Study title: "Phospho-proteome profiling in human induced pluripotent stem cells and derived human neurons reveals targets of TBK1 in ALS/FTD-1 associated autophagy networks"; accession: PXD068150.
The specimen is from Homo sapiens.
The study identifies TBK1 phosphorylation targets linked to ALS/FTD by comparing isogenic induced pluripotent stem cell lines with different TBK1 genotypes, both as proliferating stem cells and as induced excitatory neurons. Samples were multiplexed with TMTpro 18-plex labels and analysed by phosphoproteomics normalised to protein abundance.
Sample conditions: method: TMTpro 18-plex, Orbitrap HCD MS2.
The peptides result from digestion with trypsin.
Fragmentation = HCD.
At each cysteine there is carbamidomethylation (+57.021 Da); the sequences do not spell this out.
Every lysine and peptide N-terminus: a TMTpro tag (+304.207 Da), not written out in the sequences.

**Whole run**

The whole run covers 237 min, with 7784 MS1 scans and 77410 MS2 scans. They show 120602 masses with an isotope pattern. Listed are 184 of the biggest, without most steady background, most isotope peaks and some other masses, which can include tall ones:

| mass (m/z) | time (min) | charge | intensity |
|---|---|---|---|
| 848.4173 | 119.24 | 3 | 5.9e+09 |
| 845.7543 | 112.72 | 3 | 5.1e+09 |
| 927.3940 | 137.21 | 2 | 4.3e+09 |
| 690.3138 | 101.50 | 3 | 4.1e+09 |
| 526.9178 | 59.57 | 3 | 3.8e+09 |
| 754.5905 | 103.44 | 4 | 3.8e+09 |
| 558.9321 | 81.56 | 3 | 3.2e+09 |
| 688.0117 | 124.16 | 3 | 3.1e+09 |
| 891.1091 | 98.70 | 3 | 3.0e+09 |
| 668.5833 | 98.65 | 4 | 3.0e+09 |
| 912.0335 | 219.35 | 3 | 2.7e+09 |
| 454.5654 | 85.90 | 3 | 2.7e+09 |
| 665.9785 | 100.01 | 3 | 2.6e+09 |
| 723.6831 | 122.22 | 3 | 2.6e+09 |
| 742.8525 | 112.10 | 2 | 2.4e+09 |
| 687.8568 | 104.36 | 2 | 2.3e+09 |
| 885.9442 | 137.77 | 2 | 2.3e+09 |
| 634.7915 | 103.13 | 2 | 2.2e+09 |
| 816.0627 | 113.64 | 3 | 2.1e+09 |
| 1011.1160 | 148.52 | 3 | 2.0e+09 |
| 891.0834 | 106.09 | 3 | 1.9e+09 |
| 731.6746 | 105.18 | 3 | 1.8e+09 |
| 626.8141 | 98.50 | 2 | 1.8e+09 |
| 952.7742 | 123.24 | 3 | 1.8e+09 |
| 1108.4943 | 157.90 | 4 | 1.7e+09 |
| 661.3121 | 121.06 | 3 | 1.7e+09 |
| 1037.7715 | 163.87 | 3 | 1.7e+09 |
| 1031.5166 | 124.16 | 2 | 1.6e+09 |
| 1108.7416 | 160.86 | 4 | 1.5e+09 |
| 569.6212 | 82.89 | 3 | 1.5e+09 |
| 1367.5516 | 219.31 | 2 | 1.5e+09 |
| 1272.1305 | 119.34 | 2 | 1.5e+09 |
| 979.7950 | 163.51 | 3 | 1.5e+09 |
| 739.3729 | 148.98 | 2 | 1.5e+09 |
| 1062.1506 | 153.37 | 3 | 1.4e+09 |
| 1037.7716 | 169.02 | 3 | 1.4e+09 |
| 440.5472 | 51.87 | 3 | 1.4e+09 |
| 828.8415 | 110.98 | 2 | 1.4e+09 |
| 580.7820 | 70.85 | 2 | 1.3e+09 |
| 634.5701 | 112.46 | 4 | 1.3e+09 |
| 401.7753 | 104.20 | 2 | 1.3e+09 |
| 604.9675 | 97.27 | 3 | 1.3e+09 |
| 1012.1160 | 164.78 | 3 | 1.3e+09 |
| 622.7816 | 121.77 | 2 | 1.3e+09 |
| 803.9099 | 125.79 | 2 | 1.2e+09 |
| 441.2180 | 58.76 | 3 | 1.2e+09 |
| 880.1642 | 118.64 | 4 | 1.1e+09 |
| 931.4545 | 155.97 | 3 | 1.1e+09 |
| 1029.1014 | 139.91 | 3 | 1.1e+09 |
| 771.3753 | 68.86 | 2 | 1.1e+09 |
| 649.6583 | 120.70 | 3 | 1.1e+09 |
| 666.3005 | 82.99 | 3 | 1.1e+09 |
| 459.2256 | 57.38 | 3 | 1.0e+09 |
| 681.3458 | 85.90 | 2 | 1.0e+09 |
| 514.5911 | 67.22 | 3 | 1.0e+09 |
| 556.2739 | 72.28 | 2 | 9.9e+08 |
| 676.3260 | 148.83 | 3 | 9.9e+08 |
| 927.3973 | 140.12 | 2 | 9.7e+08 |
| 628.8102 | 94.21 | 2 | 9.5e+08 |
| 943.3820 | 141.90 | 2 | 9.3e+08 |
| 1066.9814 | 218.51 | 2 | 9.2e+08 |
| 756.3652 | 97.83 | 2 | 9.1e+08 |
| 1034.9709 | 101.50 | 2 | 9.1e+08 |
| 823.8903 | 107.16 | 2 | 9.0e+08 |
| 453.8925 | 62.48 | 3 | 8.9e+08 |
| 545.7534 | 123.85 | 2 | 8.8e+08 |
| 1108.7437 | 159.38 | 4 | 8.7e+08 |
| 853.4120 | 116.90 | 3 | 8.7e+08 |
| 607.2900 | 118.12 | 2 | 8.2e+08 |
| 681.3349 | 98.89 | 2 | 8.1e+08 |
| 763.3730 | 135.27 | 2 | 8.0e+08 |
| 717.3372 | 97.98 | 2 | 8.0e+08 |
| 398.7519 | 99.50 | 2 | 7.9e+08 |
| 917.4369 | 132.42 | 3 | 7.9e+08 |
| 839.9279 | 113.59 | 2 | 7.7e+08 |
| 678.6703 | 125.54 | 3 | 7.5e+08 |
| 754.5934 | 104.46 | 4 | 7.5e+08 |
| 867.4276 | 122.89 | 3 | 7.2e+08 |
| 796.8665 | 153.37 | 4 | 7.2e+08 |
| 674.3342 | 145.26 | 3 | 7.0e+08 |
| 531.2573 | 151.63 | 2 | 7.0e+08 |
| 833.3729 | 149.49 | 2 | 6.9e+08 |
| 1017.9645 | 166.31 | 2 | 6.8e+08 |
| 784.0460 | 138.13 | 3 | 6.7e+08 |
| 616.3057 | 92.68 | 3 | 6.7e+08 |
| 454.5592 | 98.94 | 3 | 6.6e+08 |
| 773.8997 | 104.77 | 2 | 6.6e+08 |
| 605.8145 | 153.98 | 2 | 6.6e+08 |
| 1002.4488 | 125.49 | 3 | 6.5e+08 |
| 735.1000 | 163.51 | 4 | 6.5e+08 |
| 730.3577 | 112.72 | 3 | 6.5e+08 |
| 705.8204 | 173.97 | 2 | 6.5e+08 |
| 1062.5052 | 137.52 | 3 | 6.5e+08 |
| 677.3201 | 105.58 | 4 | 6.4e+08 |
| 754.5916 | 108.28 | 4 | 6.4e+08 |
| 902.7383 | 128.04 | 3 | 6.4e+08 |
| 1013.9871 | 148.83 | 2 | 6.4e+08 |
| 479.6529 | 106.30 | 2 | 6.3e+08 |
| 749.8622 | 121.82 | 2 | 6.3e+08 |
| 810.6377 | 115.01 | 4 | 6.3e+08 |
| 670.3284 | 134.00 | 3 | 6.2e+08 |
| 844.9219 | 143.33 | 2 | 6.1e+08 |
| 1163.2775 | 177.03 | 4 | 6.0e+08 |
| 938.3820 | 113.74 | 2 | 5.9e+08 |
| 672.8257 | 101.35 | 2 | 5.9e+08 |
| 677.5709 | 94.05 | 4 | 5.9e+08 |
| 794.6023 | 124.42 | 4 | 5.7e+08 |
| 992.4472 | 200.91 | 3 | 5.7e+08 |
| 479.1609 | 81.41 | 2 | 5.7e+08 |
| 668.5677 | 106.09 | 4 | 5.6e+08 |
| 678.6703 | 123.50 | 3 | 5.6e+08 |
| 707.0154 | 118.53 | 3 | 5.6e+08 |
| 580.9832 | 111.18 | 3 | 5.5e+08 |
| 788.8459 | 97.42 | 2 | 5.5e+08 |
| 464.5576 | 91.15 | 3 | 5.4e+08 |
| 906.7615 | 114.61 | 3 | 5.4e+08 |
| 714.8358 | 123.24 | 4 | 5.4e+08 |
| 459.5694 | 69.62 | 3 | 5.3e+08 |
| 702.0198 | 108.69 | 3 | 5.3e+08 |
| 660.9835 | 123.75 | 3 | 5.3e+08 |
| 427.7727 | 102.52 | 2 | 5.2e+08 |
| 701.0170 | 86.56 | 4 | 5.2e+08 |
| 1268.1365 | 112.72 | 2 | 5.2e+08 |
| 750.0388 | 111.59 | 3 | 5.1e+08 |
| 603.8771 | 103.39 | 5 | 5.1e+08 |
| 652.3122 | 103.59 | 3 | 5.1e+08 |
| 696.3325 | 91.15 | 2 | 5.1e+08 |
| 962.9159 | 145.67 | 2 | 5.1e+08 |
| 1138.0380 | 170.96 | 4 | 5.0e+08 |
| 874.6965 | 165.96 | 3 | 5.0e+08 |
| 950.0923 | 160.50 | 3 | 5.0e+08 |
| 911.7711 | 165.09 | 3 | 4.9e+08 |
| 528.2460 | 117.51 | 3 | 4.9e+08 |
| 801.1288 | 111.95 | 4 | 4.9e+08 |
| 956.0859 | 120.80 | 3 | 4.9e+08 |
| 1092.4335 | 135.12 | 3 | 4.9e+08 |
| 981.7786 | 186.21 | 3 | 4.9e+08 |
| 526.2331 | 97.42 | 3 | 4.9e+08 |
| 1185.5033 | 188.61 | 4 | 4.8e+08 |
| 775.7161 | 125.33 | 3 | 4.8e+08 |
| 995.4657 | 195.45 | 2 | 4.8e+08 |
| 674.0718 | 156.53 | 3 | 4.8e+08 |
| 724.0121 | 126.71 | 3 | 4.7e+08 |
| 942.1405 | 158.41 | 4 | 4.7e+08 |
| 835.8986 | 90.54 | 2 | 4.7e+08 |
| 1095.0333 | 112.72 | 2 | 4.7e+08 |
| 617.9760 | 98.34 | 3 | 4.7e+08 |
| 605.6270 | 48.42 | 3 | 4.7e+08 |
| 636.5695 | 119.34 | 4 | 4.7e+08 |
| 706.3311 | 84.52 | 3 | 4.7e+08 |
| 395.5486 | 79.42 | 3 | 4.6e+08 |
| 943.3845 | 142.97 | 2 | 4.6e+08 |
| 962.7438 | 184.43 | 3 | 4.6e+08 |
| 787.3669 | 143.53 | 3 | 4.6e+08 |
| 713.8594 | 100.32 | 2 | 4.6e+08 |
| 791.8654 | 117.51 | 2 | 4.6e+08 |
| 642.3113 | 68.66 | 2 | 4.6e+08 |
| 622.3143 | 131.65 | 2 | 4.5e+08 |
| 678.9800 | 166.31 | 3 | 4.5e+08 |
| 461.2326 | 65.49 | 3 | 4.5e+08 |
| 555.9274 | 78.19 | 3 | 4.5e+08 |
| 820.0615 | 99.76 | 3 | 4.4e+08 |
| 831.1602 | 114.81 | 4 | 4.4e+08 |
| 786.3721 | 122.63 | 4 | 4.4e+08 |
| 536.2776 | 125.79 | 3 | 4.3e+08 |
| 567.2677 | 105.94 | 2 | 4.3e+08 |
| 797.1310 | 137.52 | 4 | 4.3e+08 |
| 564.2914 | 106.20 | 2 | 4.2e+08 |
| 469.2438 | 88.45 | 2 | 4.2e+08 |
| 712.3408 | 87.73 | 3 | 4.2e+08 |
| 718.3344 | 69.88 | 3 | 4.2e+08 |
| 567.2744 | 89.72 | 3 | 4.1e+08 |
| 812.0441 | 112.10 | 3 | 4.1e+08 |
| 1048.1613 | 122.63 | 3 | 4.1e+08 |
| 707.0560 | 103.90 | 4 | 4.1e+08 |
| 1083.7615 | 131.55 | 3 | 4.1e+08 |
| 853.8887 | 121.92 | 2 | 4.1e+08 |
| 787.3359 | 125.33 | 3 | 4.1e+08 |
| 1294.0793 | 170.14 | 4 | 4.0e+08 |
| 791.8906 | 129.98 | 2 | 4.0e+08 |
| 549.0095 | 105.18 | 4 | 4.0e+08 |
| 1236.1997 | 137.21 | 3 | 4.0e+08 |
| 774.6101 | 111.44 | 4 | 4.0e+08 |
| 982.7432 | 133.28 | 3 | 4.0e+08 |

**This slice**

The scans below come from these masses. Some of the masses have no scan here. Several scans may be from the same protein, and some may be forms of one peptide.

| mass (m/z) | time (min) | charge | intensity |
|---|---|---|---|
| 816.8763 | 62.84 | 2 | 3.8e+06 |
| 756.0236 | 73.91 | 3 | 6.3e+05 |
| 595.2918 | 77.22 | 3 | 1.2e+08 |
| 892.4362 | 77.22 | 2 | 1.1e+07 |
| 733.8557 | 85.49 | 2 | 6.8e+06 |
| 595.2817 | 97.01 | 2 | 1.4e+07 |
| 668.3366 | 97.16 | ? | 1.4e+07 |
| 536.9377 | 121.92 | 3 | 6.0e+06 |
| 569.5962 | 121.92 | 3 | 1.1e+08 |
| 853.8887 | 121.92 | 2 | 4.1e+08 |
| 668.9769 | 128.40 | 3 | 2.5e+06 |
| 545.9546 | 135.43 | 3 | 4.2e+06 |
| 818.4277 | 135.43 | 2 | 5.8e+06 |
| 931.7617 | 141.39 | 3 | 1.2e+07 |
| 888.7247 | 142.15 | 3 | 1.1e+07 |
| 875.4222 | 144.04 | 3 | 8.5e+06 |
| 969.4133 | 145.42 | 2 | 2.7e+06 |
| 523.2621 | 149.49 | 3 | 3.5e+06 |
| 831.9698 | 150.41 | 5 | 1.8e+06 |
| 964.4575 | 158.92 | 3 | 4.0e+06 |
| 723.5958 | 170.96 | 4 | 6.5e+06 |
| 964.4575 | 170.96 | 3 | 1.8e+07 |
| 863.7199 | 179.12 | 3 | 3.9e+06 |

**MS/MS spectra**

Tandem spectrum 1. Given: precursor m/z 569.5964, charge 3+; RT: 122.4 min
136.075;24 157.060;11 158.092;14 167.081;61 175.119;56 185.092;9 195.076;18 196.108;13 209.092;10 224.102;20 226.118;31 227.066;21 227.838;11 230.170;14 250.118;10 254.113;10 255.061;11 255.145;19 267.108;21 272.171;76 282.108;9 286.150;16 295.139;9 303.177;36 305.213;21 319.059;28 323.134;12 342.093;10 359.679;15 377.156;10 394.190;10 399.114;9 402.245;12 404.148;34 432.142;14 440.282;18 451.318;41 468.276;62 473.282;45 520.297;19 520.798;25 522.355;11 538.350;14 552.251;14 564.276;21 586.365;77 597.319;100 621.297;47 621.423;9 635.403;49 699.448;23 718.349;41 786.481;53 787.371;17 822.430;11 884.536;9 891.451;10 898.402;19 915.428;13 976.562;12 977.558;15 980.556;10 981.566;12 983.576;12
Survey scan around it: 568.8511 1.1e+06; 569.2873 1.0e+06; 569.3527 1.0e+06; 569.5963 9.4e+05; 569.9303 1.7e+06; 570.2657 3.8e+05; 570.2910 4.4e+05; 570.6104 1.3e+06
Ranking:
1) YEPQS(ph)PGYEPR, probability 0.99
Protein: Zinc finger protein 768 (ZNF768, Q9H5H4)
Interpreted peaks:
* 175.119 = y1
* 272.171 = y2
* 564.276 = y4
* 621.297 = y5
* 718.349 = y6
* 359.679 = y6^2
* 468.276 = b1
* 597.319 = b2
* 822.430 = b4
* 158.092 = y1-NH3
* 255.145 = y2-NH3
* 787.371 = y7-H3PO4
* 394.190 = y7-H3PO4^2
* 915.428 = y8-H3PO4
* 891.451 = b5-H3PO4
* 440.282 = a1
* 136.075 = immonium Y
* 305.213 = cleaved tag

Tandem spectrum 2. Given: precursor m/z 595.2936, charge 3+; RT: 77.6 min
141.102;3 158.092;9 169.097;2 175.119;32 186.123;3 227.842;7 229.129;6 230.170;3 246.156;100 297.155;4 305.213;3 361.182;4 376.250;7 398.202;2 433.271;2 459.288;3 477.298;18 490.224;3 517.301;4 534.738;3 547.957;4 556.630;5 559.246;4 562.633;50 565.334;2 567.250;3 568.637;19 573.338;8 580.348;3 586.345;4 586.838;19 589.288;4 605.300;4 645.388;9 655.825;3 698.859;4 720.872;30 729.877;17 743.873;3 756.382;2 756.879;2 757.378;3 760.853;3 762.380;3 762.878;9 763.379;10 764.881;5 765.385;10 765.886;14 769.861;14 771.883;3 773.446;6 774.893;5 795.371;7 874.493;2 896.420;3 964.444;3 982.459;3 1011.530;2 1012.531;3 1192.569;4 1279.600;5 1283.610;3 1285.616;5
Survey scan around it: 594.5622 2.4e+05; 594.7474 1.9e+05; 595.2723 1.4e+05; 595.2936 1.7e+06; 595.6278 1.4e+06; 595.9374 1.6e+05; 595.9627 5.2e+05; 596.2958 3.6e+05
Ranking:
1) ATPAQTPRS(ph)EDAR, probability 0.95
Protein: DNA replication licensing factor MCM4 (MCM4, P33991)
Interpreted peaks:
* 175.119 = y1
* 246.156 = y2
* 361.182 = y3
* 490.224 = y4
* 376.250 = b1
* 477.298 = b2
* 645.388 = b4
* 773.446 = b5
* 874.493 = b6
* 769.861 = b11^2
* 158.092 = y1-NH3
* 229.129 = y2-NH3
* 559.246 = y5-H3PO4
* 605.300 = y11-H3PO4^2
* 655.825 = y12-H3PO4^2
* 459.288 = b2-H2O
* 720.872 = b11-H3PO4^2
* 760.853 = b11-H2O^2
* 562.633 = prec-H3PO4^3
* 589.288 = prec-H2O^3
* 141.102 = int. PA-CO
* 169.097 = int. PA
* 297.155 = int. PAQ
* 398.202 = int. TPAQ
* 305.213 = cleaved tag

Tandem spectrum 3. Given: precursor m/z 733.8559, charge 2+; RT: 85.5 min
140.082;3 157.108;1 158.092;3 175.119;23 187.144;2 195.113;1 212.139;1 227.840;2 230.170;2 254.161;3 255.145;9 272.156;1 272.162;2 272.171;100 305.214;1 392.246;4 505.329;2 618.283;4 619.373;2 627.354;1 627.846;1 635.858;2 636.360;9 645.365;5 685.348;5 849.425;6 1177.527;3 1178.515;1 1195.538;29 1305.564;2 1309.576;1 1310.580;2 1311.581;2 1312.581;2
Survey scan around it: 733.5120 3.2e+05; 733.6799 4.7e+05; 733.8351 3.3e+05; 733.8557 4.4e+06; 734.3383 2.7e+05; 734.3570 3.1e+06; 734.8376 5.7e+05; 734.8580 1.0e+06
Ranking:
1) SLNDDGSSDPR, probability 0.99
Protein: Atrophin-1 (ATN1, P54259)
Interpreted peaks:
* 175.119 = y1
* 272.171 = y2
* 618.283 = y6
* 392.246 = b1
* 505.329 = b2
* 619.373 = b3
* 849.425 = b5
* 1195.538 = b9
* 157.108 = y1-H2O
* 158.092 = y1-NH3
* 254.161 = y2-H2O
* 255.145 = y2-NH3
* 1177.527 = b9-H2O
* 1178.515 = b9-NH3
* 305.214 = cleaved tag

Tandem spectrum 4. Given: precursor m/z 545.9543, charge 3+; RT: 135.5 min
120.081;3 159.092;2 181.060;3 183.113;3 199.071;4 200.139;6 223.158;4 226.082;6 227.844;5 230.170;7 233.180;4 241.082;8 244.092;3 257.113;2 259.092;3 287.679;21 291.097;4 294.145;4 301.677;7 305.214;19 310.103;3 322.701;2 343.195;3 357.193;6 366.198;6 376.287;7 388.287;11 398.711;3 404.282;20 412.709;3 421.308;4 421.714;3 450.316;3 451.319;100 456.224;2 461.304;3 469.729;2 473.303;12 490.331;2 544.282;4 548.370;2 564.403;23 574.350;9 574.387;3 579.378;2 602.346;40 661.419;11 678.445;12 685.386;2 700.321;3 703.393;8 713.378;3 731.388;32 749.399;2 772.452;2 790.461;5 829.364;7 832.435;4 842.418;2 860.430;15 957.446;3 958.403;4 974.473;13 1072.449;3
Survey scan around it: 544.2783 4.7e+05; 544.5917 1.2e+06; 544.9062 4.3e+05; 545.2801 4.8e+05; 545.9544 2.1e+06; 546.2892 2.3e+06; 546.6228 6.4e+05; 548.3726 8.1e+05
Ranking:
1) VS(ph)EEENLK, probability 0.99
Protein: RRP15-like protein (RRP15, Q9Y3B9)
Interpreted peaks:
* 451.319 = y1
* 564.403 = y2
* 678.445 = y3
* 404.282 = b1
* 700.321 = b3
* 829.364 = b4
* 958.403 = b5
* 1072.449 = b6
* 661.419 = y3-NH3
* 790.461 = y4-NH3
* 473.303 = b2-H3PO4
* 602.346 = b3-H3PO4
* 731.388 = b4-H3PO4
* 860.430 = b5-H3PO4
* 974.473 = b6-H3PO4
* 376.287 = a1
* 226.082 = int. EN-H2O
* 241.082 = int. EE-H2O
* 244.092 = int. EN
* 259.092 = int. EE
* 305.214 = cleaved tag

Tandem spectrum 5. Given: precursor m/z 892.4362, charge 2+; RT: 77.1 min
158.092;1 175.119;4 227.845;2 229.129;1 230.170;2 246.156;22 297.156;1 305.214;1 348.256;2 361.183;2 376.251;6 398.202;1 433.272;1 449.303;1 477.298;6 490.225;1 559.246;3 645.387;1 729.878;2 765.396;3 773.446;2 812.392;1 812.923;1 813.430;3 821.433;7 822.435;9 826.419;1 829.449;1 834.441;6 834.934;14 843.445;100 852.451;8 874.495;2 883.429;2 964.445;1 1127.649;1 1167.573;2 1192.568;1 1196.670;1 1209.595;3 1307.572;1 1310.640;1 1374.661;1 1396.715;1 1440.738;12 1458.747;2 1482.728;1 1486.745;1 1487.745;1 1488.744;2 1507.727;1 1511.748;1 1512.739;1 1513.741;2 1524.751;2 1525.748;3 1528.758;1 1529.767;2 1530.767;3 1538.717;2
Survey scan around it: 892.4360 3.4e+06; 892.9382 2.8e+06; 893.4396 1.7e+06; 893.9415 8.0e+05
Same neutral mass as scan 2, at another charge and at about the same time. Shared peaks include that scan's b2, b4, b5, b6, y1, y2, y3 and y4.
Ranking:
1) ATPAQTPRS(ph)EDAR, probability 0.99
Protein: DNA replication licensing factor MCM4 (MCM4, P33991)
Interpreted peaks:
* 175.119 = y1
* 246.156 = y2
* 361.183 = y3
* 490.225 = y4
* 1307.572 = y11
* 376.251 = b1
* 477.298 = b2
* 645.387 = b4
* 773.446 = b5
* 874.495 = b6
* 1127.649 = b8
* 1538.717 = b11
* 158.092 = y1-NH3
* 229.129 = y2-NH3
* 559.246 = y5-H3PO4
* 812.392 = y7-H3PO4
* 1209.595 = y11-H3PO4
* 1310.640 = y12-H3PO4
* 1196.670 = b9-H3PO4
* 1440.738 = b11-H3PO4
* 348.256 = a1
* 449.303 = a2
* 843.445 = prec-H3PO4^2
* 883.429 = prec-H2O^2
* 297.156 = int. PAQ
* 398.202 = int. TPAQ
* 305.214 = cleaved tag

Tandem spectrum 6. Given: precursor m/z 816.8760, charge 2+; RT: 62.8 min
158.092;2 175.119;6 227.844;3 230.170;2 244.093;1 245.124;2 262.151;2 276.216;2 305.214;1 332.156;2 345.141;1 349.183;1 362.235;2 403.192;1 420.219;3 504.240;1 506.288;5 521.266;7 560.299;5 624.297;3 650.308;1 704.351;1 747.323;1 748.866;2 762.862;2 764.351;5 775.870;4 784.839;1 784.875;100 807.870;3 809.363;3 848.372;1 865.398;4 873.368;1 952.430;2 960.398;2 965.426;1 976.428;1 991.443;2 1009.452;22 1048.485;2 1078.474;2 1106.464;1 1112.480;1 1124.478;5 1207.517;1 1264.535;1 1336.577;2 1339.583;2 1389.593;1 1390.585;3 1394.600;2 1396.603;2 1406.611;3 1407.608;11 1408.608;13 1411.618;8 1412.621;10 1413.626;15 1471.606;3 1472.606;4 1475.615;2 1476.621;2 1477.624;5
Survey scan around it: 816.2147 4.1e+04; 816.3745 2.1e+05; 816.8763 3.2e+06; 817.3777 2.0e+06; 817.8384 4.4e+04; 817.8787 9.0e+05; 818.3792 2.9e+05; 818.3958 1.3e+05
Ranking:
1) GM(ox)DGSTNETASSR, probability 0.99
Protein: RRP15-like protein (RRP15, Q9Y3B9)
Interpreted peaks:
* 175.119 = y1
* 262.151 = y2
* 349.183 = y3
* 420.219 = y4
* 521.266 = y5
* 650.308 = y6
* 764.351 = y7
* 865.398 = y8
* 952.430 = y9
* 1009.452 = y10
* 1124.478 = y11
* 362.235 = b1
* 624.297 = b3
* 1112.480 = b8
* 158.092 = y1-NH3
* 245.124 = y2-NH3
* 332.156 = y3-NH3
* 403.192 = y4-NH3
* 504.240 = y5-NH3
* 747.323 = y7-NH3
* 848.372 = y8-NH3
* 991.443 = y10-H2O
* 1106.464 = y11-H2O
* 1207.517 = y12-CH4SO
* 560.299 = b3-CH4SO
* 704.351 = b5-CH4SO
* 965.426 = b7-H2O
* 1048.485 = b8-CH4SO
* 784.875 = prec-CH4SO^2
* 807.870 = prec-H2O^2
* 345.141 = int. TNE
* 305.214 = cleaved tag

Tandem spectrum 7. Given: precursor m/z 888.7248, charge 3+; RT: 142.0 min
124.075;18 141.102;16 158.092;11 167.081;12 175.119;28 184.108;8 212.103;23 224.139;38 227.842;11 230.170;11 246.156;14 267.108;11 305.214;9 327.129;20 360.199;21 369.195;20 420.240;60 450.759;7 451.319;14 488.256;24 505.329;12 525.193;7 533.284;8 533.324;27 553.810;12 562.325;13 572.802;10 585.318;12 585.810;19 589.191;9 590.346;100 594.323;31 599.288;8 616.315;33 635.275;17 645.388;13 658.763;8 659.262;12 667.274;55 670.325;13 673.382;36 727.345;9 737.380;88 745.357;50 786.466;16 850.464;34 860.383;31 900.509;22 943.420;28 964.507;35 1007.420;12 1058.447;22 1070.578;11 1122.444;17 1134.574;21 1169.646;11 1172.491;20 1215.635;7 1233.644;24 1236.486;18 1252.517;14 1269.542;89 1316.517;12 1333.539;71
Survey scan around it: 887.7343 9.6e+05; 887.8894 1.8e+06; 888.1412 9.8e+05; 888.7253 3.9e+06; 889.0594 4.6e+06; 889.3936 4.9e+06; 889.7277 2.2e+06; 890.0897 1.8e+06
Ranking:
1) DIGM(ox)LNTS(ph)VPNDM(ox)DEQQNAR, probability 0.90
2) DIGM(ox)LNT(ph)SVPNDM(ox)DEQQNAR, probability 0.10
Protein: F-box only protein 30 (FBXO30, Q8TB52)
Interpreted peaks for the leading candidate:
* 175.119 = y1
* 246.156 = y2
* 360.199 = y3
* 488.256 = y4
* 616.315 = y5
* 745.357 = y6
* 860.383 = y7
* 1007.420 = y8
* 1122.444 = y9
* 1236.486 = y10
* 1333.539 = y11
* 667.274 = y11^2
* 420.240 = b1
* 533.324 = b2
* 590.346 = b3
* 737.380 = b4
* 850.464 = b5
* 964.507 = b6
* 158.092 = y1-NH3
* 599.288 = y5-NH3
* 727.345 = y6-H2O
* 943.420 = y8-CH4SO
* 1058.447 = y9-CH4SO
* 1172.491 = y10-CH4SO
* 1269.542 = y11-CH4SO
* 1316.517 = y11-NH3
* 635.275 = y11-CH4SO^2
* 658.763 = y11-NH3^2
* 673.382 = b4-CH4SO
* 786.466 = b5-CH4SO
* 900.509 = b6-CH4SO
* 1134.574 = b8-H3PO4
* 1233.644 = b9-H3PO4
* 505.329 = a2
* 184.108 = int. PN-CO
* 212.103 = int. PN
* 327.129 = int. PND
* 589.191 = int. PNDM(ox)D
* 305.214 = cleaved tag
* 659.262 = y11-NH3^2 M+1

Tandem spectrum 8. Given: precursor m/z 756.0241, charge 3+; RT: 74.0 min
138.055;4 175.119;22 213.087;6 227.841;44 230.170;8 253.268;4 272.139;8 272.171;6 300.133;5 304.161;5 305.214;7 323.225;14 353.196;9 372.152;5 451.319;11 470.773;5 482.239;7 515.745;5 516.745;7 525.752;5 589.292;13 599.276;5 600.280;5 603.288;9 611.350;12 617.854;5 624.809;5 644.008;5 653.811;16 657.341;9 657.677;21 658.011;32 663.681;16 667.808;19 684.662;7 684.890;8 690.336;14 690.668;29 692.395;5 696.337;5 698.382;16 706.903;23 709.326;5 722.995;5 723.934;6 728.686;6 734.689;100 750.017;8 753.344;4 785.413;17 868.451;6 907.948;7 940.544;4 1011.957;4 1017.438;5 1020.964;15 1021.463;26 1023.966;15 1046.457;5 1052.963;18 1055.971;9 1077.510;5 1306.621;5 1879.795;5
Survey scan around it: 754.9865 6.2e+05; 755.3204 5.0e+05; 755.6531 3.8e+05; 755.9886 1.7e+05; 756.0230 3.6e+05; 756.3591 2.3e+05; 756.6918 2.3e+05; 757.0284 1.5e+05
Ranking:
1) ERDEENQEM(ox)SSCK, probability 0.90
Protein: Nibrin (NBN, O60934)
Interpreted peaks:
* 451.319 = y1
* 611.350 = y2
* 698.382 = y3
* 785.413 = y4
* 353.196 = b3^2
* 482.239 = b5^2
* 1077.510 = b6
* 603.288 = b7^2
* 667.808 = b8^2
* 868.451 = y5-CH4SO
* 734.689 = prec-CH4SO^3
* 750.017 = prec-H2O^3
* 305.214 = cleaved tag

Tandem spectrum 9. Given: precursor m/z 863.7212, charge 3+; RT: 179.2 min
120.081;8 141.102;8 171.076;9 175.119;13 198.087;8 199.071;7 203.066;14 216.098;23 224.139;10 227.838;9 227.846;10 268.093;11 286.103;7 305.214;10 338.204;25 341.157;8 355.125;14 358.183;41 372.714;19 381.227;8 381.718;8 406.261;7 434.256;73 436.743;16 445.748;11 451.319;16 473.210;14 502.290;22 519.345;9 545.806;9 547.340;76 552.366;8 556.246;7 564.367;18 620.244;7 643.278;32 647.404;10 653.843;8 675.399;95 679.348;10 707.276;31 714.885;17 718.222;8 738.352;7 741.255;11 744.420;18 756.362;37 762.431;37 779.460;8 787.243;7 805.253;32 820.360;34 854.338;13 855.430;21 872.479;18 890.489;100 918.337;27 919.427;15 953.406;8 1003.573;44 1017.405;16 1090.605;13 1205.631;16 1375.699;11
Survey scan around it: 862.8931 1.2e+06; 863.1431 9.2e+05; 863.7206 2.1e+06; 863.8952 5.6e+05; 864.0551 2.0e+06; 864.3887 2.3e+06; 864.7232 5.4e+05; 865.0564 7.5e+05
Ranking:
1) ELQSQISDTS(ph)VVLSM(ox)DNS(ph)R, probability 0.90
2) ELQSQISDT(ph)SVVLSM(ox)DNS(ph)R, probability 0.05
Protein: Keratin, type II cytoskeletal 8 (KRT8, P05787) (or a close relative)
Interpreted peaks for the leading candidate:
* 175.119 = y1
* 718.222 = y5
* 805.253 = y6
* 918.337 = y7
* 1017.405 = y8
* 434.256 = b1
* 547.340 = b2
* 675.399 = b3
* 762.431 = b4
* 890.489 = b5
* 1003.573 = b6
* 1090.605 = b7
* 1205.631 = b8
* 358.183 = y3-H3PO4
* 473.210 = y4-H3PO4
* 620.244 = y5-H3PO4
* 707.276 = y6-H3PO4
* 741.255 = y6-CH4SO
* 787.243 = y6-H2O
* 820.360 = y7-H3PO4
* 854.338 = y7-CH4SO
* 919.427 = y8-H3PO4
* 953.406 = y8-CH4SO
* 744.420 = b4-H2O
* 872.479 = b5-H2O
* 1375.699 = b10-H3PO4
* 406.261 = a1
* 519.345 = a2
* 647.404 = a3
* 198.087 = int. QS-H2O
* 203.066 = int. SD
* 216.098 = int. QS
* 305.214 = cleaved tag

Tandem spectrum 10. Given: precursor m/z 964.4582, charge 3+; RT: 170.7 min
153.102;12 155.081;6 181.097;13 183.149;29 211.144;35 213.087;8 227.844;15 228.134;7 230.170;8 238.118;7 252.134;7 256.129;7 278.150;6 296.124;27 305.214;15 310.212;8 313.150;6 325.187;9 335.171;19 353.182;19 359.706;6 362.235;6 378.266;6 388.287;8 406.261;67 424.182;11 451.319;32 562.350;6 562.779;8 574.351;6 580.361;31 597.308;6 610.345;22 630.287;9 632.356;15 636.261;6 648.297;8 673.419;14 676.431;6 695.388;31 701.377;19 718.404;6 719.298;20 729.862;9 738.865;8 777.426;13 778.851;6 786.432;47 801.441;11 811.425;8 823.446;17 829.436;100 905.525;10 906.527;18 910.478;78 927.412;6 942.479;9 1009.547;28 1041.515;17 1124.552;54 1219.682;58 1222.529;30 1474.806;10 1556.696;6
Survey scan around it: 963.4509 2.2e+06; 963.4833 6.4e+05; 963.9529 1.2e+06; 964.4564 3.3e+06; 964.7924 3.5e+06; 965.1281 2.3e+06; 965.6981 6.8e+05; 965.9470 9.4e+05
Ranking:
1) TPES(ph)QPDT(ph)PPGTPLVSQDEK, probability 0.98
Protein: Bifunctional polynucleotide phosphatase/kinase (PNKP, Q96T60)
Interpreted peaks:
* 451.319 = y1
* 580.361 = y2
* 695.388 = y3
* 823.446 = y4
* 910.478 = y5
* 1009.547 = y6
* 1219.682 = y8
* 610.345 = y8^2
* 1474.806 = y11
* 786.432 = y12^2
* 406.261 = b1
* 632.356 = b3
* 927.412 = b5
* 562.350 = y2-H2O
* 777.426 = y12-H2O^2
* 701.377 = b4-H3PO4
* 829.436 = b5-H3PO4
* 1041.515 = b7-H3PO4
* 1222.529 = b8-H3PO4
* 378.266 = a1
* 155.081 = int. PG
* 183.149 = int. PL-CO
* 211.144 = int. PL
* 213.087 = int. PD
* 238.118 = int. PGT-H2O
* 252.134 = int. PPG
* 256.129 = int. PGT
* 310.212 = int. PLV
* 353.182 = int. PPGT
* 305.214 = cleaved tag

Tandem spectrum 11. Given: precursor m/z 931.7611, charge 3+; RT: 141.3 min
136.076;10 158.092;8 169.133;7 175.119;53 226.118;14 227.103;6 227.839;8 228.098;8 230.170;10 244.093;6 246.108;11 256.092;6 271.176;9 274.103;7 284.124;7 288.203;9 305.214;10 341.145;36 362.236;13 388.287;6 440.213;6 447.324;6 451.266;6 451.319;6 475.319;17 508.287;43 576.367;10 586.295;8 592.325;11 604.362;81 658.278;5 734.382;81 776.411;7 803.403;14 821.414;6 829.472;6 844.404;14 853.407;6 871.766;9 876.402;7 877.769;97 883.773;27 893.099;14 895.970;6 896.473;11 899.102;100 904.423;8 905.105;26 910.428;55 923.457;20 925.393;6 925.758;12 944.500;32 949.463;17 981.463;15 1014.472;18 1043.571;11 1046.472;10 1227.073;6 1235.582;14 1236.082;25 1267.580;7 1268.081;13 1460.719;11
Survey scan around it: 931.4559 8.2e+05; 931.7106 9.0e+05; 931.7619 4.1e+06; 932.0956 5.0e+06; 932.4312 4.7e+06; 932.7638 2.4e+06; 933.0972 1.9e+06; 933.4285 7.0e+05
Ranking:
1) GLEPQDVQSSDEM(ox)RS(ph)PEGYLR, probability 0.95
Protein: Zinc finger protein 768 (ZNF768, Q9H5H4)
Interpreted peaks:
* 175.119 = y1
* 288.203 = y2
* 451.266 = y3
* 508.287 = y4
* 734.382 = y6
* 925.393 = y15^2
* 362.236 = b1
* 475.319 = b2
* 604.362 = b3
* 829.472 = b5
* 944.500 = b6
* 1043.571 = b7
* 1460.719 = b11
* 158.092 = y1-NH3
* 271.176 = y2-NH3
* 803.403 = y7-H3PO4
* 1235.582 = y10-H3PO4
* 658.278 = y10-H2O^2
* 876.402 = y15-H3PO4^2
* 1046.472 = y18-H3PO4^2
* 981.463 = b15-H3PO4^2
* 447.324 = a2
* 576.367 = a3
* 899.102 = prec-H3PO4^3
* 910.428 = prec-CH4SO^3
* 925.758 = prec-H2O^3
* 226.118 = int. PQ
* 227.103 = int. EP
* 244.093 = int. QD
* 284.124 = int. PEG
* 341.145 = int. PQD
* 440.213 = int. PQDV
* 136.076 = immonium Y
* 305.214 = cleaved tag

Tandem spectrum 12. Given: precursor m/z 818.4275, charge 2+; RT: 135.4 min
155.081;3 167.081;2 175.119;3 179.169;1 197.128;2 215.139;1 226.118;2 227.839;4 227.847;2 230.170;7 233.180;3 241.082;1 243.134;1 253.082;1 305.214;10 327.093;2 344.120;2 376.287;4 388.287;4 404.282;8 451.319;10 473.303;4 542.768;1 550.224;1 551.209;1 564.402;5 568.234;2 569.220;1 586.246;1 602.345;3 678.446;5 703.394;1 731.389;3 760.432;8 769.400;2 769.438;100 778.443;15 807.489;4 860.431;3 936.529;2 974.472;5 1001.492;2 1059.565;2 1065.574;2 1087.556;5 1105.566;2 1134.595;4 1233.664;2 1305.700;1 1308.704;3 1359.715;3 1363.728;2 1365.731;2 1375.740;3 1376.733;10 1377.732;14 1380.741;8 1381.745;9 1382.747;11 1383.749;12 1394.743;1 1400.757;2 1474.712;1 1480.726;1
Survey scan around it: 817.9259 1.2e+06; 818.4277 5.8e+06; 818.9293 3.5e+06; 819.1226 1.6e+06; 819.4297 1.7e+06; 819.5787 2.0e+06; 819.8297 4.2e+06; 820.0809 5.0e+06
The same neutral mass as scan 4, in a different charge state and at about the same time. The peaks in common include scan 4's b1, y1, y2 and y3.
Ranking:
1) VS(ph)EEENLK, probability 0.99
Protein: RRP15-like protein (RRP15, Q9Y3B9)
Interpreted peaks:
* 451.319 = y1
* 564.402 = y2
* 678.446 = y3
* 807.489 = y4
* 936.529 = y5
* 1065.574 = y6
* 404.282 = b1
* 1134.595 = y7-H3PO4
* 473.303 = b2-H3PO4
* 602.345 = b3-H3PO4
* 731.389 = b4-H3PO4
* 860.431 = b5-H3PO4
* 974.472 = b6-H3PO4
* 1087.556 = b7-H3PO4
* 376.287 = a1
* 769.438 = prec-H3PO4^2
* 305.214 = cleaved tag

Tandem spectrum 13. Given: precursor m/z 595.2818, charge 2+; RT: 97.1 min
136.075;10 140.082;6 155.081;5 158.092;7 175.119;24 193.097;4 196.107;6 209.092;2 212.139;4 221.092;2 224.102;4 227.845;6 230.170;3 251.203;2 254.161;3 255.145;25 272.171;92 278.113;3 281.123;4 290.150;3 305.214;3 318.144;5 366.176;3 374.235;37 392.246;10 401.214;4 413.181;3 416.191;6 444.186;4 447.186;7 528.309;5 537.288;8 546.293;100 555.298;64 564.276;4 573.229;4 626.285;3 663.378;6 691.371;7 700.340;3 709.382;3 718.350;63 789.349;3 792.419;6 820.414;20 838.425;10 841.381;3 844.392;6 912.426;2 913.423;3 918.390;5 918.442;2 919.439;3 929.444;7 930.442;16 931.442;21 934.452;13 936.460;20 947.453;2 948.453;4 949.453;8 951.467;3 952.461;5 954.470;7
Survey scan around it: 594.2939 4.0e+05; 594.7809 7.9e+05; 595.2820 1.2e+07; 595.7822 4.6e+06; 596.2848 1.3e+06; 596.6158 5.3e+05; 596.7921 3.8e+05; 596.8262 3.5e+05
Against scan 1, the neutral mass is about 517.22 Da lighter. Shared peaks include that scan's y1, y2, y4 and y6.
Ranking:
1) S(ph)PGYEPR, probability 0.99
Protein: Zinc finger protein 768 (ZNF768, Q9H5H4)
Interpreted peaks:
* 175.119 = y1
* 272.171 = y2
* 401.214 = y3
* 564.276 = y4
* 718.350 = y6
* 626.285 = b3
* 789.349 = b4
* 918.390 = b5
* 158.092 = y1-NH3
* 254.161 = y2-H2O
* 255.145 = y2-NH3
* 700.340 = y6-H2O
* 528.309 = b3-H3PO4
* 691.371 = b4-H3PO4
* 820.414 = b5-H3PO4
* 546.293 = prec-H3PO4^2
* 155.081 = int. PG
* 193.097 = int. GY-CO
* 221.092 = int. GY
* 318.144 = int. PGY
* 447.186 = int. PGYE
* 136.075 = immonium Y
* 305.214 = cleaved tag

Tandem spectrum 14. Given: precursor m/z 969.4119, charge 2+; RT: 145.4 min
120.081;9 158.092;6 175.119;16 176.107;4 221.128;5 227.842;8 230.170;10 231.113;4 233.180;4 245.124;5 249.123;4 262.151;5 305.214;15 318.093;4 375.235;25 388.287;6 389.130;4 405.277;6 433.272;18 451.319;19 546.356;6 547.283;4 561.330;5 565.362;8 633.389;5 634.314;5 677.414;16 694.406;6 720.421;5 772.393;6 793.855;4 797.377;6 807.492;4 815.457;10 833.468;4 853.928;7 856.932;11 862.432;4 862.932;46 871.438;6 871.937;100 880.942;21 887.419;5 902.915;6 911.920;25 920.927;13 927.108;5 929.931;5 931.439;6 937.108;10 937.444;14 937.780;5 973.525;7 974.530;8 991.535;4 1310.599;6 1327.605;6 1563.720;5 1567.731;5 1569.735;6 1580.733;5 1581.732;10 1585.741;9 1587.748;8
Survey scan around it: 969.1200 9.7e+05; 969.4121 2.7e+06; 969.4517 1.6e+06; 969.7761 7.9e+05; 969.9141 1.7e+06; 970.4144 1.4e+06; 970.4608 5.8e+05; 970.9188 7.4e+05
Ranking:
1) QLSSS(ph)SS(ph)YSGDISR, probability 0.40
2) QLSSS(ph)S(ph)SYSGDISR, probability 0.40
3) QLSSSS(ph)S(ph)YSGDISR, probability 0.10
Protein: Multidrug resistance-associated protein 1 (ABCC1, P33527)
Interpreted peaks for the leading candidate:
* 175.119 = y1
* 262.151 = y2
* 375.235 = y3
* 547.283 = y5
* 634.314 = y6
* 797.377 = y7
* 433.272 = b1
* 546.356 = b2
* 633.389 = b3
* 720.421 = b4
* 887.419 = b5
* 158.092 = y1-NH3
* 245.124 = y2-NH3
* 405.277 = a1
* 305.214 = cleaved tag

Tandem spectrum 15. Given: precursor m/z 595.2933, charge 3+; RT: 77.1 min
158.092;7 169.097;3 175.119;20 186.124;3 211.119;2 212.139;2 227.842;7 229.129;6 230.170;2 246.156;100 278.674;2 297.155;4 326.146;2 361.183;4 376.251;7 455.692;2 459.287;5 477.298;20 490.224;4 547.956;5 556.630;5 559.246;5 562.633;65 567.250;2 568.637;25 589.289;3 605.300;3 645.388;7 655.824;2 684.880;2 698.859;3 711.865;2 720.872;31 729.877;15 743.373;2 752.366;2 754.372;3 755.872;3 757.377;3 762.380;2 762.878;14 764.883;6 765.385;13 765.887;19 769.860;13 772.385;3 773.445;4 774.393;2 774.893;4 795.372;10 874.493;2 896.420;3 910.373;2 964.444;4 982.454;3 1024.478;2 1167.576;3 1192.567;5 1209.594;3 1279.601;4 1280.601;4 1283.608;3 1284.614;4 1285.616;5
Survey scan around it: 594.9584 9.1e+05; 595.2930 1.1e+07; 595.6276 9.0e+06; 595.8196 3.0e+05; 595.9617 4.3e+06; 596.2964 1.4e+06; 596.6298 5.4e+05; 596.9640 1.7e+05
Same neutral mass as scan 5, in a different charge state and at about the same time. Recurring here: that scan's b2, b4, b5, b6, y1, y2, y3 and y4.
Ranking:
1) ATPAQTPRS(ph)EDAR, probability 0.99
Protein: DNA replication licensing factor MCM4 (MCM4, P33991)
Interpreted peaks:
* 175.119 = y1
* 246.156 = y2
* 361.183 = y3
* 490.224 = y4
* 910.373 = y7
* 455.692 = y7^2
* 376.251 = b1
* 477.298 = b2
* 645.388 = b4
* 773.445 = b5
* 874.493 = b6
* 769.860 = b11^2
* 158.092 = y1-NH3
* 229.129 = y2-NH3
* 559.246 = y5-H3PO4
* 1209.594 = y11-H3PO4
* 605.300 = y11-H3PO4^2
* 655.824 = y12-H3PO4^2
* 459.287 = b2-H2O
* 720.872 = b11-H3PO4^2
* 562.633 = prec-H3PO4^3
* 589.289 = prec-H2O^3
* 169.097 = int. PA
* 297.155 = int. PAQ

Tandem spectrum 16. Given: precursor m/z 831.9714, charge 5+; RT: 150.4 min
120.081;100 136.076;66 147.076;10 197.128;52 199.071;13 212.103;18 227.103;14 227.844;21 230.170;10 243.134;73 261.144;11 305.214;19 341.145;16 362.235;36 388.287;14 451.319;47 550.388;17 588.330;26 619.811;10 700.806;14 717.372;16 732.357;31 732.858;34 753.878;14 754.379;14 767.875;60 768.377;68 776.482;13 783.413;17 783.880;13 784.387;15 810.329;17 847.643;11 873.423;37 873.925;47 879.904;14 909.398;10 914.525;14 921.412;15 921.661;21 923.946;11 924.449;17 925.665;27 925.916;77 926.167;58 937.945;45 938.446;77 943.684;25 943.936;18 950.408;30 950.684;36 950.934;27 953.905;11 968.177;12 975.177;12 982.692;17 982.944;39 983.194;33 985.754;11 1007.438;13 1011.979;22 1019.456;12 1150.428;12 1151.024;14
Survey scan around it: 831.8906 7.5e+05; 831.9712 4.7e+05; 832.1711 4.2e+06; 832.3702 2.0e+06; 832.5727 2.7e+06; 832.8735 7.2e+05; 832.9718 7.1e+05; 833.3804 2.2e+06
Ranking:
1) GPEENYSRPEAPNEFY(ph)DGDHDNDKESDVEI, probability 0.45
2) GPEENYSRPEAPNEFYDGDHDNDKES(ph)DVEI, probability 0.45
Protein: Histone deacetylase 3 (HDAC3, O15379)
Interpreted peaks for the leading candidate:
* 261.144 = y2
* 362.235 = b1
* 588.330 = b3
* 717.372 = b4
* 732.357 = b10^2
* 767.875 = b11^2
* 873.423 = b13^2
* 937.945 = b14^2
* 243.134 = y2-H2O
* 879.904 = y13-H2O^2
* 341.145 = int. PNE
* 120.081 = immonium F
* 136.076 = immonium Y
* 305.214 = cleaved tag
* 732.858 = b10^2 M+1
* 768.377 = b11^2 M+1
* 873.925 = b13^2 M+1
* 938.446 = b14^2 M+1

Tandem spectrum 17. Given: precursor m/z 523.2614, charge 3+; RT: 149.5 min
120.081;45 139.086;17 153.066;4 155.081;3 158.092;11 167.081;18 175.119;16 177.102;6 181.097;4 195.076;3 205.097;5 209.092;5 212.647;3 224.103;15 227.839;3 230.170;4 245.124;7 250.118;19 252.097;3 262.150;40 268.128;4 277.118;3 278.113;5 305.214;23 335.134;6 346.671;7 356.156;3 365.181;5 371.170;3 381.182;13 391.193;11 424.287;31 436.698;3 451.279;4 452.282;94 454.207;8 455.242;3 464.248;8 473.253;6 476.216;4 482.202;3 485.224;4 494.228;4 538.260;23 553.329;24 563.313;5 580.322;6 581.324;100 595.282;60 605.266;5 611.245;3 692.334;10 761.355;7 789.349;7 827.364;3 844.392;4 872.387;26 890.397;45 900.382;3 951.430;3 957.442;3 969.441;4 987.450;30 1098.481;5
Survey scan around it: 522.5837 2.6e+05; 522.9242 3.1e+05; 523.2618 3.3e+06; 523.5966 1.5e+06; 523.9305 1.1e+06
Ranking:
1) FEPES(-h2o)PGFESR, probability 0.90
Protein: Zinc finger protein 768 (ZNF768, Q9H5H4)
Interpreted peaks:
* 175.119 = y1
* 262.150 = y2
* 391.193 = y3
* 538.260 = y4
* 595.282 = y5
* 692.334 = y6
* 346.671 = y6^2
* 761.355 = y7
* 381.182 = y7^2
* 890.397 = y8
* 987.450 = y9
* 494.228 = y9^2
* 452.282 = b1
* 581.324 = b2
* 158.092 = y1-NH3
* 245.124 = y2-NH3
* 872.387 = y8-H2O
* 436.698 = y8-H2O^2
* 969.441 = y9-H2O
* 485.224 = y9-H2O^2
* 1098.481 = y10-H2O
* 563.313 = b2-H2O
* 424.287 = a1
* 553.329 = a2
* 139.086 = int. S(-h2o)P-CO
* 155.081 = int. PG
* 167.081 = int. S(-h2o)P
* 177.102 = int. GF-CO
* 205.097 = int. GF
* 224.103 = int. S(-h2o)PG
* 277.118 = int. FE
* 371.170 = int. S(-h2o)PGF
* 120.081 = immonium F
* 305.214 = cleaved tag

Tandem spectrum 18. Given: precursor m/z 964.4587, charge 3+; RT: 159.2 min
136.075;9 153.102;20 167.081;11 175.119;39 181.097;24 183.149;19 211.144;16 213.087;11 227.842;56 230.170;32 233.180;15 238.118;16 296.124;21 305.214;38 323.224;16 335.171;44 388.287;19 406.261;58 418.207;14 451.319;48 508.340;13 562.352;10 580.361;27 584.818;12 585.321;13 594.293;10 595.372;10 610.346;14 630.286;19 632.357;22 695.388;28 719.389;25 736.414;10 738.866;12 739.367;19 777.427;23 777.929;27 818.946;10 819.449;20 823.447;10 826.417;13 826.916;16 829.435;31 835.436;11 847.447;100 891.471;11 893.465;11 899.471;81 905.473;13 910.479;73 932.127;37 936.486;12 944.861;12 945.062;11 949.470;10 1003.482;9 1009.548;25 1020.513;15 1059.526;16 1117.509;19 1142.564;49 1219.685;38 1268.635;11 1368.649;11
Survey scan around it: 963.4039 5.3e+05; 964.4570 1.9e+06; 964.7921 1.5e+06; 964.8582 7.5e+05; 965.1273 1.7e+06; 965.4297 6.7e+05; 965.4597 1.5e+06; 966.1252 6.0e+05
The same precursor as scan 10, but 11 min earlier. A modification may sit on another residue here, which would move the fragments between the two sites. The peaks in common include scan 10's y1, y2, y3, y4, y5, y6, y8 and y8^2.
Ranking:
1) TPESQPDT(ph)PPGT(ph)PLVSQDEK, probability 0.99
Protein: Bifunctional polynucleotide phosphatase/kinase (PNKP, Q96T60)
Interpreted peaks:
* 451.319 = y1
* 580.361 = y2
* 695.388 = y3
* 823.447 = y4
* 910.479 = y5
* 1009.548 = y6
* 1219.685 = y8
* 610.346 = y8^2
* 826.417 = y12^2
* 406.261 = b1
* 632.357 = b3
* 719.389 = b4
* 847.447 = b5
* 1059.526 = b7
* 562.352 = y2-H2O
* 777.427 = y12-H3PO4^2
* 829.435 = b5-H2O
* 1142.564 = b8-H3PO4
* 819.449 = a5
* 183.149 = int. PL-CO
* 211.144 = int. PL
* 213.087 = int. PD
* 305.214 = cleaved tag
* 777.929 = y12-H3PO4^2 M+1
* 826.916 = y12^2 M+1

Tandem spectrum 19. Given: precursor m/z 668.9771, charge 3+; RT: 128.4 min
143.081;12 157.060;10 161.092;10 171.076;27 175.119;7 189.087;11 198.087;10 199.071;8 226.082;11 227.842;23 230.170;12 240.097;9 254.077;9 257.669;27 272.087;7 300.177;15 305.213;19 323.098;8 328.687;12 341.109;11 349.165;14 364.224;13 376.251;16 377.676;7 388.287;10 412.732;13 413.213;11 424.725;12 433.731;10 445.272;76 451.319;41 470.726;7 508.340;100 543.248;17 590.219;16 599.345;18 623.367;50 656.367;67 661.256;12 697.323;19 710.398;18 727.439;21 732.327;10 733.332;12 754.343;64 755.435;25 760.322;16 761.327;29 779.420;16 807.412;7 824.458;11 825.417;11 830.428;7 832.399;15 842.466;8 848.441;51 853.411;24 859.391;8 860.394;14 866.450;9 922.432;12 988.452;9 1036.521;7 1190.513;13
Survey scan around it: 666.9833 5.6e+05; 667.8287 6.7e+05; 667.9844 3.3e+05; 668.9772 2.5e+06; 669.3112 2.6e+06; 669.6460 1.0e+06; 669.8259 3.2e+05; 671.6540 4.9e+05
Ranking:
1) AS(ph)PGGVSTSS(ph)SDGK, probability 0.85
2) AS(ph)PGGVSTS(ph)SSDGK, probability 0.10
Protein: Atrophin-1 (ATN1, P54259)
Interpreted peaks for the leading candidate:
* 451.319 = y1
* 508.340 = y2
* 623.367 = y3
* 710.398 = y4
* 376.251 = b1
* 543.248 = b2
* 697.323 = b4
* 754.343 = b5
* 853.411 = b6
* 779.420 = y5-H3PO4
* 859.391 = y5-H2O
* 866.450 = y6-H3PO4
* 433.731 = y6-H3PO4^2
* 445.272 = b2-H3PO4
* 599.345 = b4-H3PO4
* 656.367 = b5-H3PO4
* 755.435 = b6-H3PO4
* 842.466 = b7-H3PO4
* 922.432 = b7-H2O
* 825.417 = a6
* 161.092 = int. ST-CO
* 171.076 = int. ST-H2O
* 189.087 = int. ST
* 305.213 = cleaved tag

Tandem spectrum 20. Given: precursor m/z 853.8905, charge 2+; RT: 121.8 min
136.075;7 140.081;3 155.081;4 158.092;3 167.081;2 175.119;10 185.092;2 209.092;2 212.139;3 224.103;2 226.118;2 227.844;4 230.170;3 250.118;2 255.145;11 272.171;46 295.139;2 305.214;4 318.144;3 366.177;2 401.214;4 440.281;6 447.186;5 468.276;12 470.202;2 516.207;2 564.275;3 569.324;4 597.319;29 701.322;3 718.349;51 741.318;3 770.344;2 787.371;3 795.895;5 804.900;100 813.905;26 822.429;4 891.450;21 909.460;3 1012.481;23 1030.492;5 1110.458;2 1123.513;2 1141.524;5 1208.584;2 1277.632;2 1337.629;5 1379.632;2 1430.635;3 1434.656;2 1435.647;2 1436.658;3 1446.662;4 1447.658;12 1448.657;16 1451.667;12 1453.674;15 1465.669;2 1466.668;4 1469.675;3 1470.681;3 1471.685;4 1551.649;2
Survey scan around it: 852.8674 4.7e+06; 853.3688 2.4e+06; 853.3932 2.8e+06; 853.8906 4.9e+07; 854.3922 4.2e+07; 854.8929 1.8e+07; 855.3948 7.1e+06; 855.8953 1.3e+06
Same neutral mass as scan 1, at another charge. The peaks in common include that scan's b1, b2, b4, y1, y2, y4 and y6.
Ranking:
1) YEPQS(ph)PGYEPR, probability 0.99
Protein: Zinc finger protein 768 (ZNF768, Q9H5H4)
Interpreted peaks:
* 175.119 = y1
* 272.171 = y2
* 401.214 = y3
* 564.275 = y4
* 718.349 = y6
* 1110.458 = y9
* 468.276 = b1
* 597.319 = b2
* 822.429 = b4
* 158.092 = y1-NH3
* 255.145 = y2-NH3
* 701.322 = y6-NH3
* 787.371 = y7-H3PO4
* 1012.481 = y9-H3PO4
* 1141.524 = y10-H3PO4
* 891.450 = b5-H3PO4
* 1208.584 = b8-H3PO4
* 1337.629 = b9-H3PO4
* 440.281 = a1
* 569.324 = a2
* 804.900 = prec-H3PO4^2
* 155.081 = int. PG
* 226.118 = int. PQ
* 318.144 = int. PGY
* 447.186 = int. PGYE
* 136.075 = immonium Y
* 305.214 = cleaved tag

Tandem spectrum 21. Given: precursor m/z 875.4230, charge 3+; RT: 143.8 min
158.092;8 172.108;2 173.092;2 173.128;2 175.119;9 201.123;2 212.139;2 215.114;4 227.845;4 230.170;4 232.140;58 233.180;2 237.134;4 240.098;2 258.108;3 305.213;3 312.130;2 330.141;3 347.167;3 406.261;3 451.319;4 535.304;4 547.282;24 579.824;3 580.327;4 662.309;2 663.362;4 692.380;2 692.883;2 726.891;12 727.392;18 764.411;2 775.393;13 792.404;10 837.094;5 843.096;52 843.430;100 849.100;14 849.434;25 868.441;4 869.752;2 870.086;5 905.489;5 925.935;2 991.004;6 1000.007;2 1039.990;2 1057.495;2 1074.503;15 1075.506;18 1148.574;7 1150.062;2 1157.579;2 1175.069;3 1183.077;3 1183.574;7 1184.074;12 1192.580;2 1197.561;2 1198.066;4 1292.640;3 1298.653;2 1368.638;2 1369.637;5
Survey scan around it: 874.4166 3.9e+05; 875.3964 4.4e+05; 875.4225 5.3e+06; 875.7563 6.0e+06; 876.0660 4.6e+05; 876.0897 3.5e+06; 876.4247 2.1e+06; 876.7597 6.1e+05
Ranking:
1) TEQELPRPQS(ph)PSDLDSLDGR, probability 0.99
Protein: Atrophin-1 (ATN1, P54259)
Interpreted peaks:
* 175.119 = y1
* 232.140 = y2
* 347.167 = y3
* 547.282 = y5
* 662.309 = y6
* 775.393 = y7
* 1074.503 = y10
* 406.261 = b1
* 535.304 = b2
* 663.362 = b3
* 792.404 = b4
* 905.489 = b5
* 579.824 = b7^2
* 692.380 = b9^2
* 158.092 = y1-NH3
* 215.114 = y2-NH3
* 330.141 = y3-NH3
* 1368.638 = y13-H3PO4
* 726.891 = b10-H3PO4^2
* 764.411 = a4
* 869.752 = prec-NH3^3
* 305.213 = cleaved tag
* 580.327 = b7^2 M+1
* 692.883 = b9^2 M+1
* 727.392 = b10-H3PO4^2 M+1
* 870.086 = prec-NH3^3 M+1
* 1075.506 = y10 M+1

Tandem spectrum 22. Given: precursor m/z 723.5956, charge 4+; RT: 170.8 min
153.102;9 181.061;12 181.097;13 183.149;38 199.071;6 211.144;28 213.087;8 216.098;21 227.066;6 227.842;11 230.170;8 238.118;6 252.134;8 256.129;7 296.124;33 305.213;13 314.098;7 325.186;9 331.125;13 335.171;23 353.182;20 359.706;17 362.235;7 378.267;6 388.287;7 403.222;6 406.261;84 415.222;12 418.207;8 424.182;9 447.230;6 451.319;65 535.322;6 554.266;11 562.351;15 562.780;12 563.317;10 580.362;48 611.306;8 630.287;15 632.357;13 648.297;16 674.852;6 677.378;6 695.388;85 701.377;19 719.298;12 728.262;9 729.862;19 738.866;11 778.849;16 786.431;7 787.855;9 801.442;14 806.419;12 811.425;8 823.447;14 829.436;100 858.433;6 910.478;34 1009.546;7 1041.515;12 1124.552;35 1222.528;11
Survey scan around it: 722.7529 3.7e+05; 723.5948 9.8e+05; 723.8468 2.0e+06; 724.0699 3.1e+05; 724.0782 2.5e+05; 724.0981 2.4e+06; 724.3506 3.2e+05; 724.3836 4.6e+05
The same neutral mass as scan 10, in a different charge state and at about the same time. Recurring here: that scan's b3, y1, y2, y3, y4, y5, y6 and y12^2.
Ranking:
1) TPES(ph)QPDT(ph)PPGTPLVSQDEK, probability 0.90
2) TPES(ph)QPDTPPGT(ph)PLVSQDEK, probability 0.05
Protein: Bifunctional polynucleotide phosphatase/kinase (PNKP, Q96T60)
Interpreted peaks for the leading candidate:
* 451.319 = y1
* 580.362 = y2
* 695.388 = y3
* 823.447 = y4
* 910.478 = y5
* 1009.546 = y6
* 786.431 = y12^2
* 406.261 = b1
* 632.357 = b3
* 562.351 = y2-H2O
* 677.378 = y3-H2O
* 806.419 = y4-NH3
* 403.222 = y4-H2O^2
* 447.230 = y5-NH3^2
* 701.377 = b4-H3PO4
* 829.436 = b5-H3PO4
* 1041.515 = b7-H3PO4
* 1222.528 = b8-H3PO4
* 378.267 = a1
* 183.149 = int. PL-CO
* 211.144 = int. PL
* 213.087 = int. PD
* 216.098 = int. SQ
* 238.118 = int. PGT-H2O
* 252.134 = int. PPG
* 256.129 = int. PGT
* 331.125 = int. SQD
* 353.182 = int. PPGT
* 563.317 = int. PPGTPL
* 305.213 = cleaved tag

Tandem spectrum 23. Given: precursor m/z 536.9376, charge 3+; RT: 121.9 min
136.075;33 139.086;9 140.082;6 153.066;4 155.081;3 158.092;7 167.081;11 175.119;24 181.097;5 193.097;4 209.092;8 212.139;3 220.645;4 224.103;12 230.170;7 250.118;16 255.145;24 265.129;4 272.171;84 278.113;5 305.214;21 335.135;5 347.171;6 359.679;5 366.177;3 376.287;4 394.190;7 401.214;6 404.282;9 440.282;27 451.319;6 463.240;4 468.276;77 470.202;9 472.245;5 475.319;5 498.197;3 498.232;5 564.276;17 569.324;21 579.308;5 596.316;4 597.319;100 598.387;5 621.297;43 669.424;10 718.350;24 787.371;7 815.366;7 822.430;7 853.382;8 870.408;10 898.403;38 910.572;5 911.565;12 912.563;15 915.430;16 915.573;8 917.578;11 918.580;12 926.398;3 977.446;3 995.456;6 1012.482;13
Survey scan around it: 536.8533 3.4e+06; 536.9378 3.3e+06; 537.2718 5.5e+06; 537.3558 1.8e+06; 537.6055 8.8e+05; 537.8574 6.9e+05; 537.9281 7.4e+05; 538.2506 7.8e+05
Compared with scan 20, the neutral mass is about 97.98 Da lighter. Recurring here: scan 20's b1, b2, b4, y1, y2, y3, y4 and y6. Moved by the same mass: that scan's y9 to 1012.482.
Ranking:
1) YEPQS(-h2o)PGYEPR, probability 0.90
Protein: Zinc finger protein 768 (ZNF768, Q9H5H4)
Interpreted peaks:
* 175.119 = y1
* 272.171 = y2
* 401.214 = y3
* 564.276 = y4
* 621.297 = y5
* 718.350 = y6
* 359.679 = y6^2
* 787.371 = y7
* 394.190 = y7^2
* 915.430 = y8
* 1012.482 = y9
* 468.276 = b1
* 597.319 = b2
* 822.430 = b4
* 158.092 = y1-NH3
* 255.145 = y2-NH3
* 898.403 = y8-NH3
* 995.456 = y9-NH3
* 498.232 = y9-NH3^2
* 579.308 = b2-H2O
* 440.282 = a1
* 569.324 = a2
* 139.086 = int. S(-h2o)P-CO
* 155.081 = int. PG
* 167.081 = int. S(-h2o)P
* 224.103 = int. S(-h2o)PG
* 136.075 = immonium Y
* 305.214 = cleaved tag

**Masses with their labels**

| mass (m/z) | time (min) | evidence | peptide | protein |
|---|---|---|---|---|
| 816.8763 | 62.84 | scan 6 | GM(ox)DGSTNETASSR | RRP15 |
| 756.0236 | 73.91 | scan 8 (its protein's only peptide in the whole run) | ERDEENQEM(ox)SSCK | NBN (rests on one peptide) |
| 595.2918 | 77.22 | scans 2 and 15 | ATPAQTPRS(ph)EDAR | MCM4 |
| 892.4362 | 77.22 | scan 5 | ATPAQTPRS(ph)EDAR | MCM4 |
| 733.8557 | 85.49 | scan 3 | SLNDDGSSDPR | ATN1 |
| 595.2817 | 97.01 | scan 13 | S(ph)PGYEPR | ZNF768 |
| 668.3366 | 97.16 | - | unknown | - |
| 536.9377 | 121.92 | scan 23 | YEPQS(-h2o)PGYEPR | ZNF768 |
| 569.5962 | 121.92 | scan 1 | YEPQS(ph)PGYEPR | ZNF768 |
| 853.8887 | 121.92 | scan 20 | YEPQS(ph)PGYEPR | ZNF768 |
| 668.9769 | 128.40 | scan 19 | AS(ph)PGGVSTSS(ph)SDGK (site uncertain) | ATN1 |
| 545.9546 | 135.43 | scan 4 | VS(ph)EEENLK | RRP15 |
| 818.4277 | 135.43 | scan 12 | VS(ph)EEENLK | RRP15 |
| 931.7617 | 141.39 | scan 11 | GLEPQDVQSSDEM(ox)RS(ph)PEGYLR | ZNF768 |
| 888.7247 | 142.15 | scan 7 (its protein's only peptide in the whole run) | DIGM(ox)LNTS(ph)VPNDM(ox)DEQQNAR (site uncertain) | FBXO30 (rests on one peptide) |
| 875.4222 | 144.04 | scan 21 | TEQELPRPQS(ph)PSDLDSLDGR | ATN1 |
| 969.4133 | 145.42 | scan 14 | QLSSS(ph)SS(ph)YSGDISR (site uncertain) | ABCC1 |
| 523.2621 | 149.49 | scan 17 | FEPES(-h2o)PGFESR | ZNF768 |
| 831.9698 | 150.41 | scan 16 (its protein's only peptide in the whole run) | GPEENYSRPEAPNEFY(ph)DGDHDNDKESDVEI (site uncertain) | HDAC3 (rests on one peptide) |
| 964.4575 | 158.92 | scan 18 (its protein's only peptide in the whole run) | TPESQPDT(ph)PPGT(ph)PLVSQDEK | PNKP (rests on one peptide) |
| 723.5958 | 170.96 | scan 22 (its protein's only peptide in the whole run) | TPES(ph)QPDT(ph)PPGTPLVSQDEK (site uncertain) | PNKP (rests on one peptide) |
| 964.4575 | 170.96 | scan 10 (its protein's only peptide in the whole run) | TPES(ph)QPDT(ph)PPGTPLVSQDEK | PNKP (rests on one peptide) |
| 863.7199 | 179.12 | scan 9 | ELQSQISDTS(ph)VVLSM(ox)DNS(ph)R (site uncertain) | KRT8 (or a close relative) |

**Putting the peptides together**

- Scans 1, 11, 13, 17, 20 and 23: 4 peptides of Zinc finger protein 768 (ZNF768, Q9H5H4). These scans cover residues 9-29, 79-89 and 121-131 of its 540 residues.
- Scans 3, 19 and 21: 3 peptides of Atrophin-1 (ATN1, P54259). These scans cover residues 33-46 and 92-122 of its 1190 residues.
- Scans 4, 6 and 12: 2 peptides of RRP15-like protein (RRP15, Q9Y3B9). These scans cover residues 10-17 and 216-228 of its 282 residues.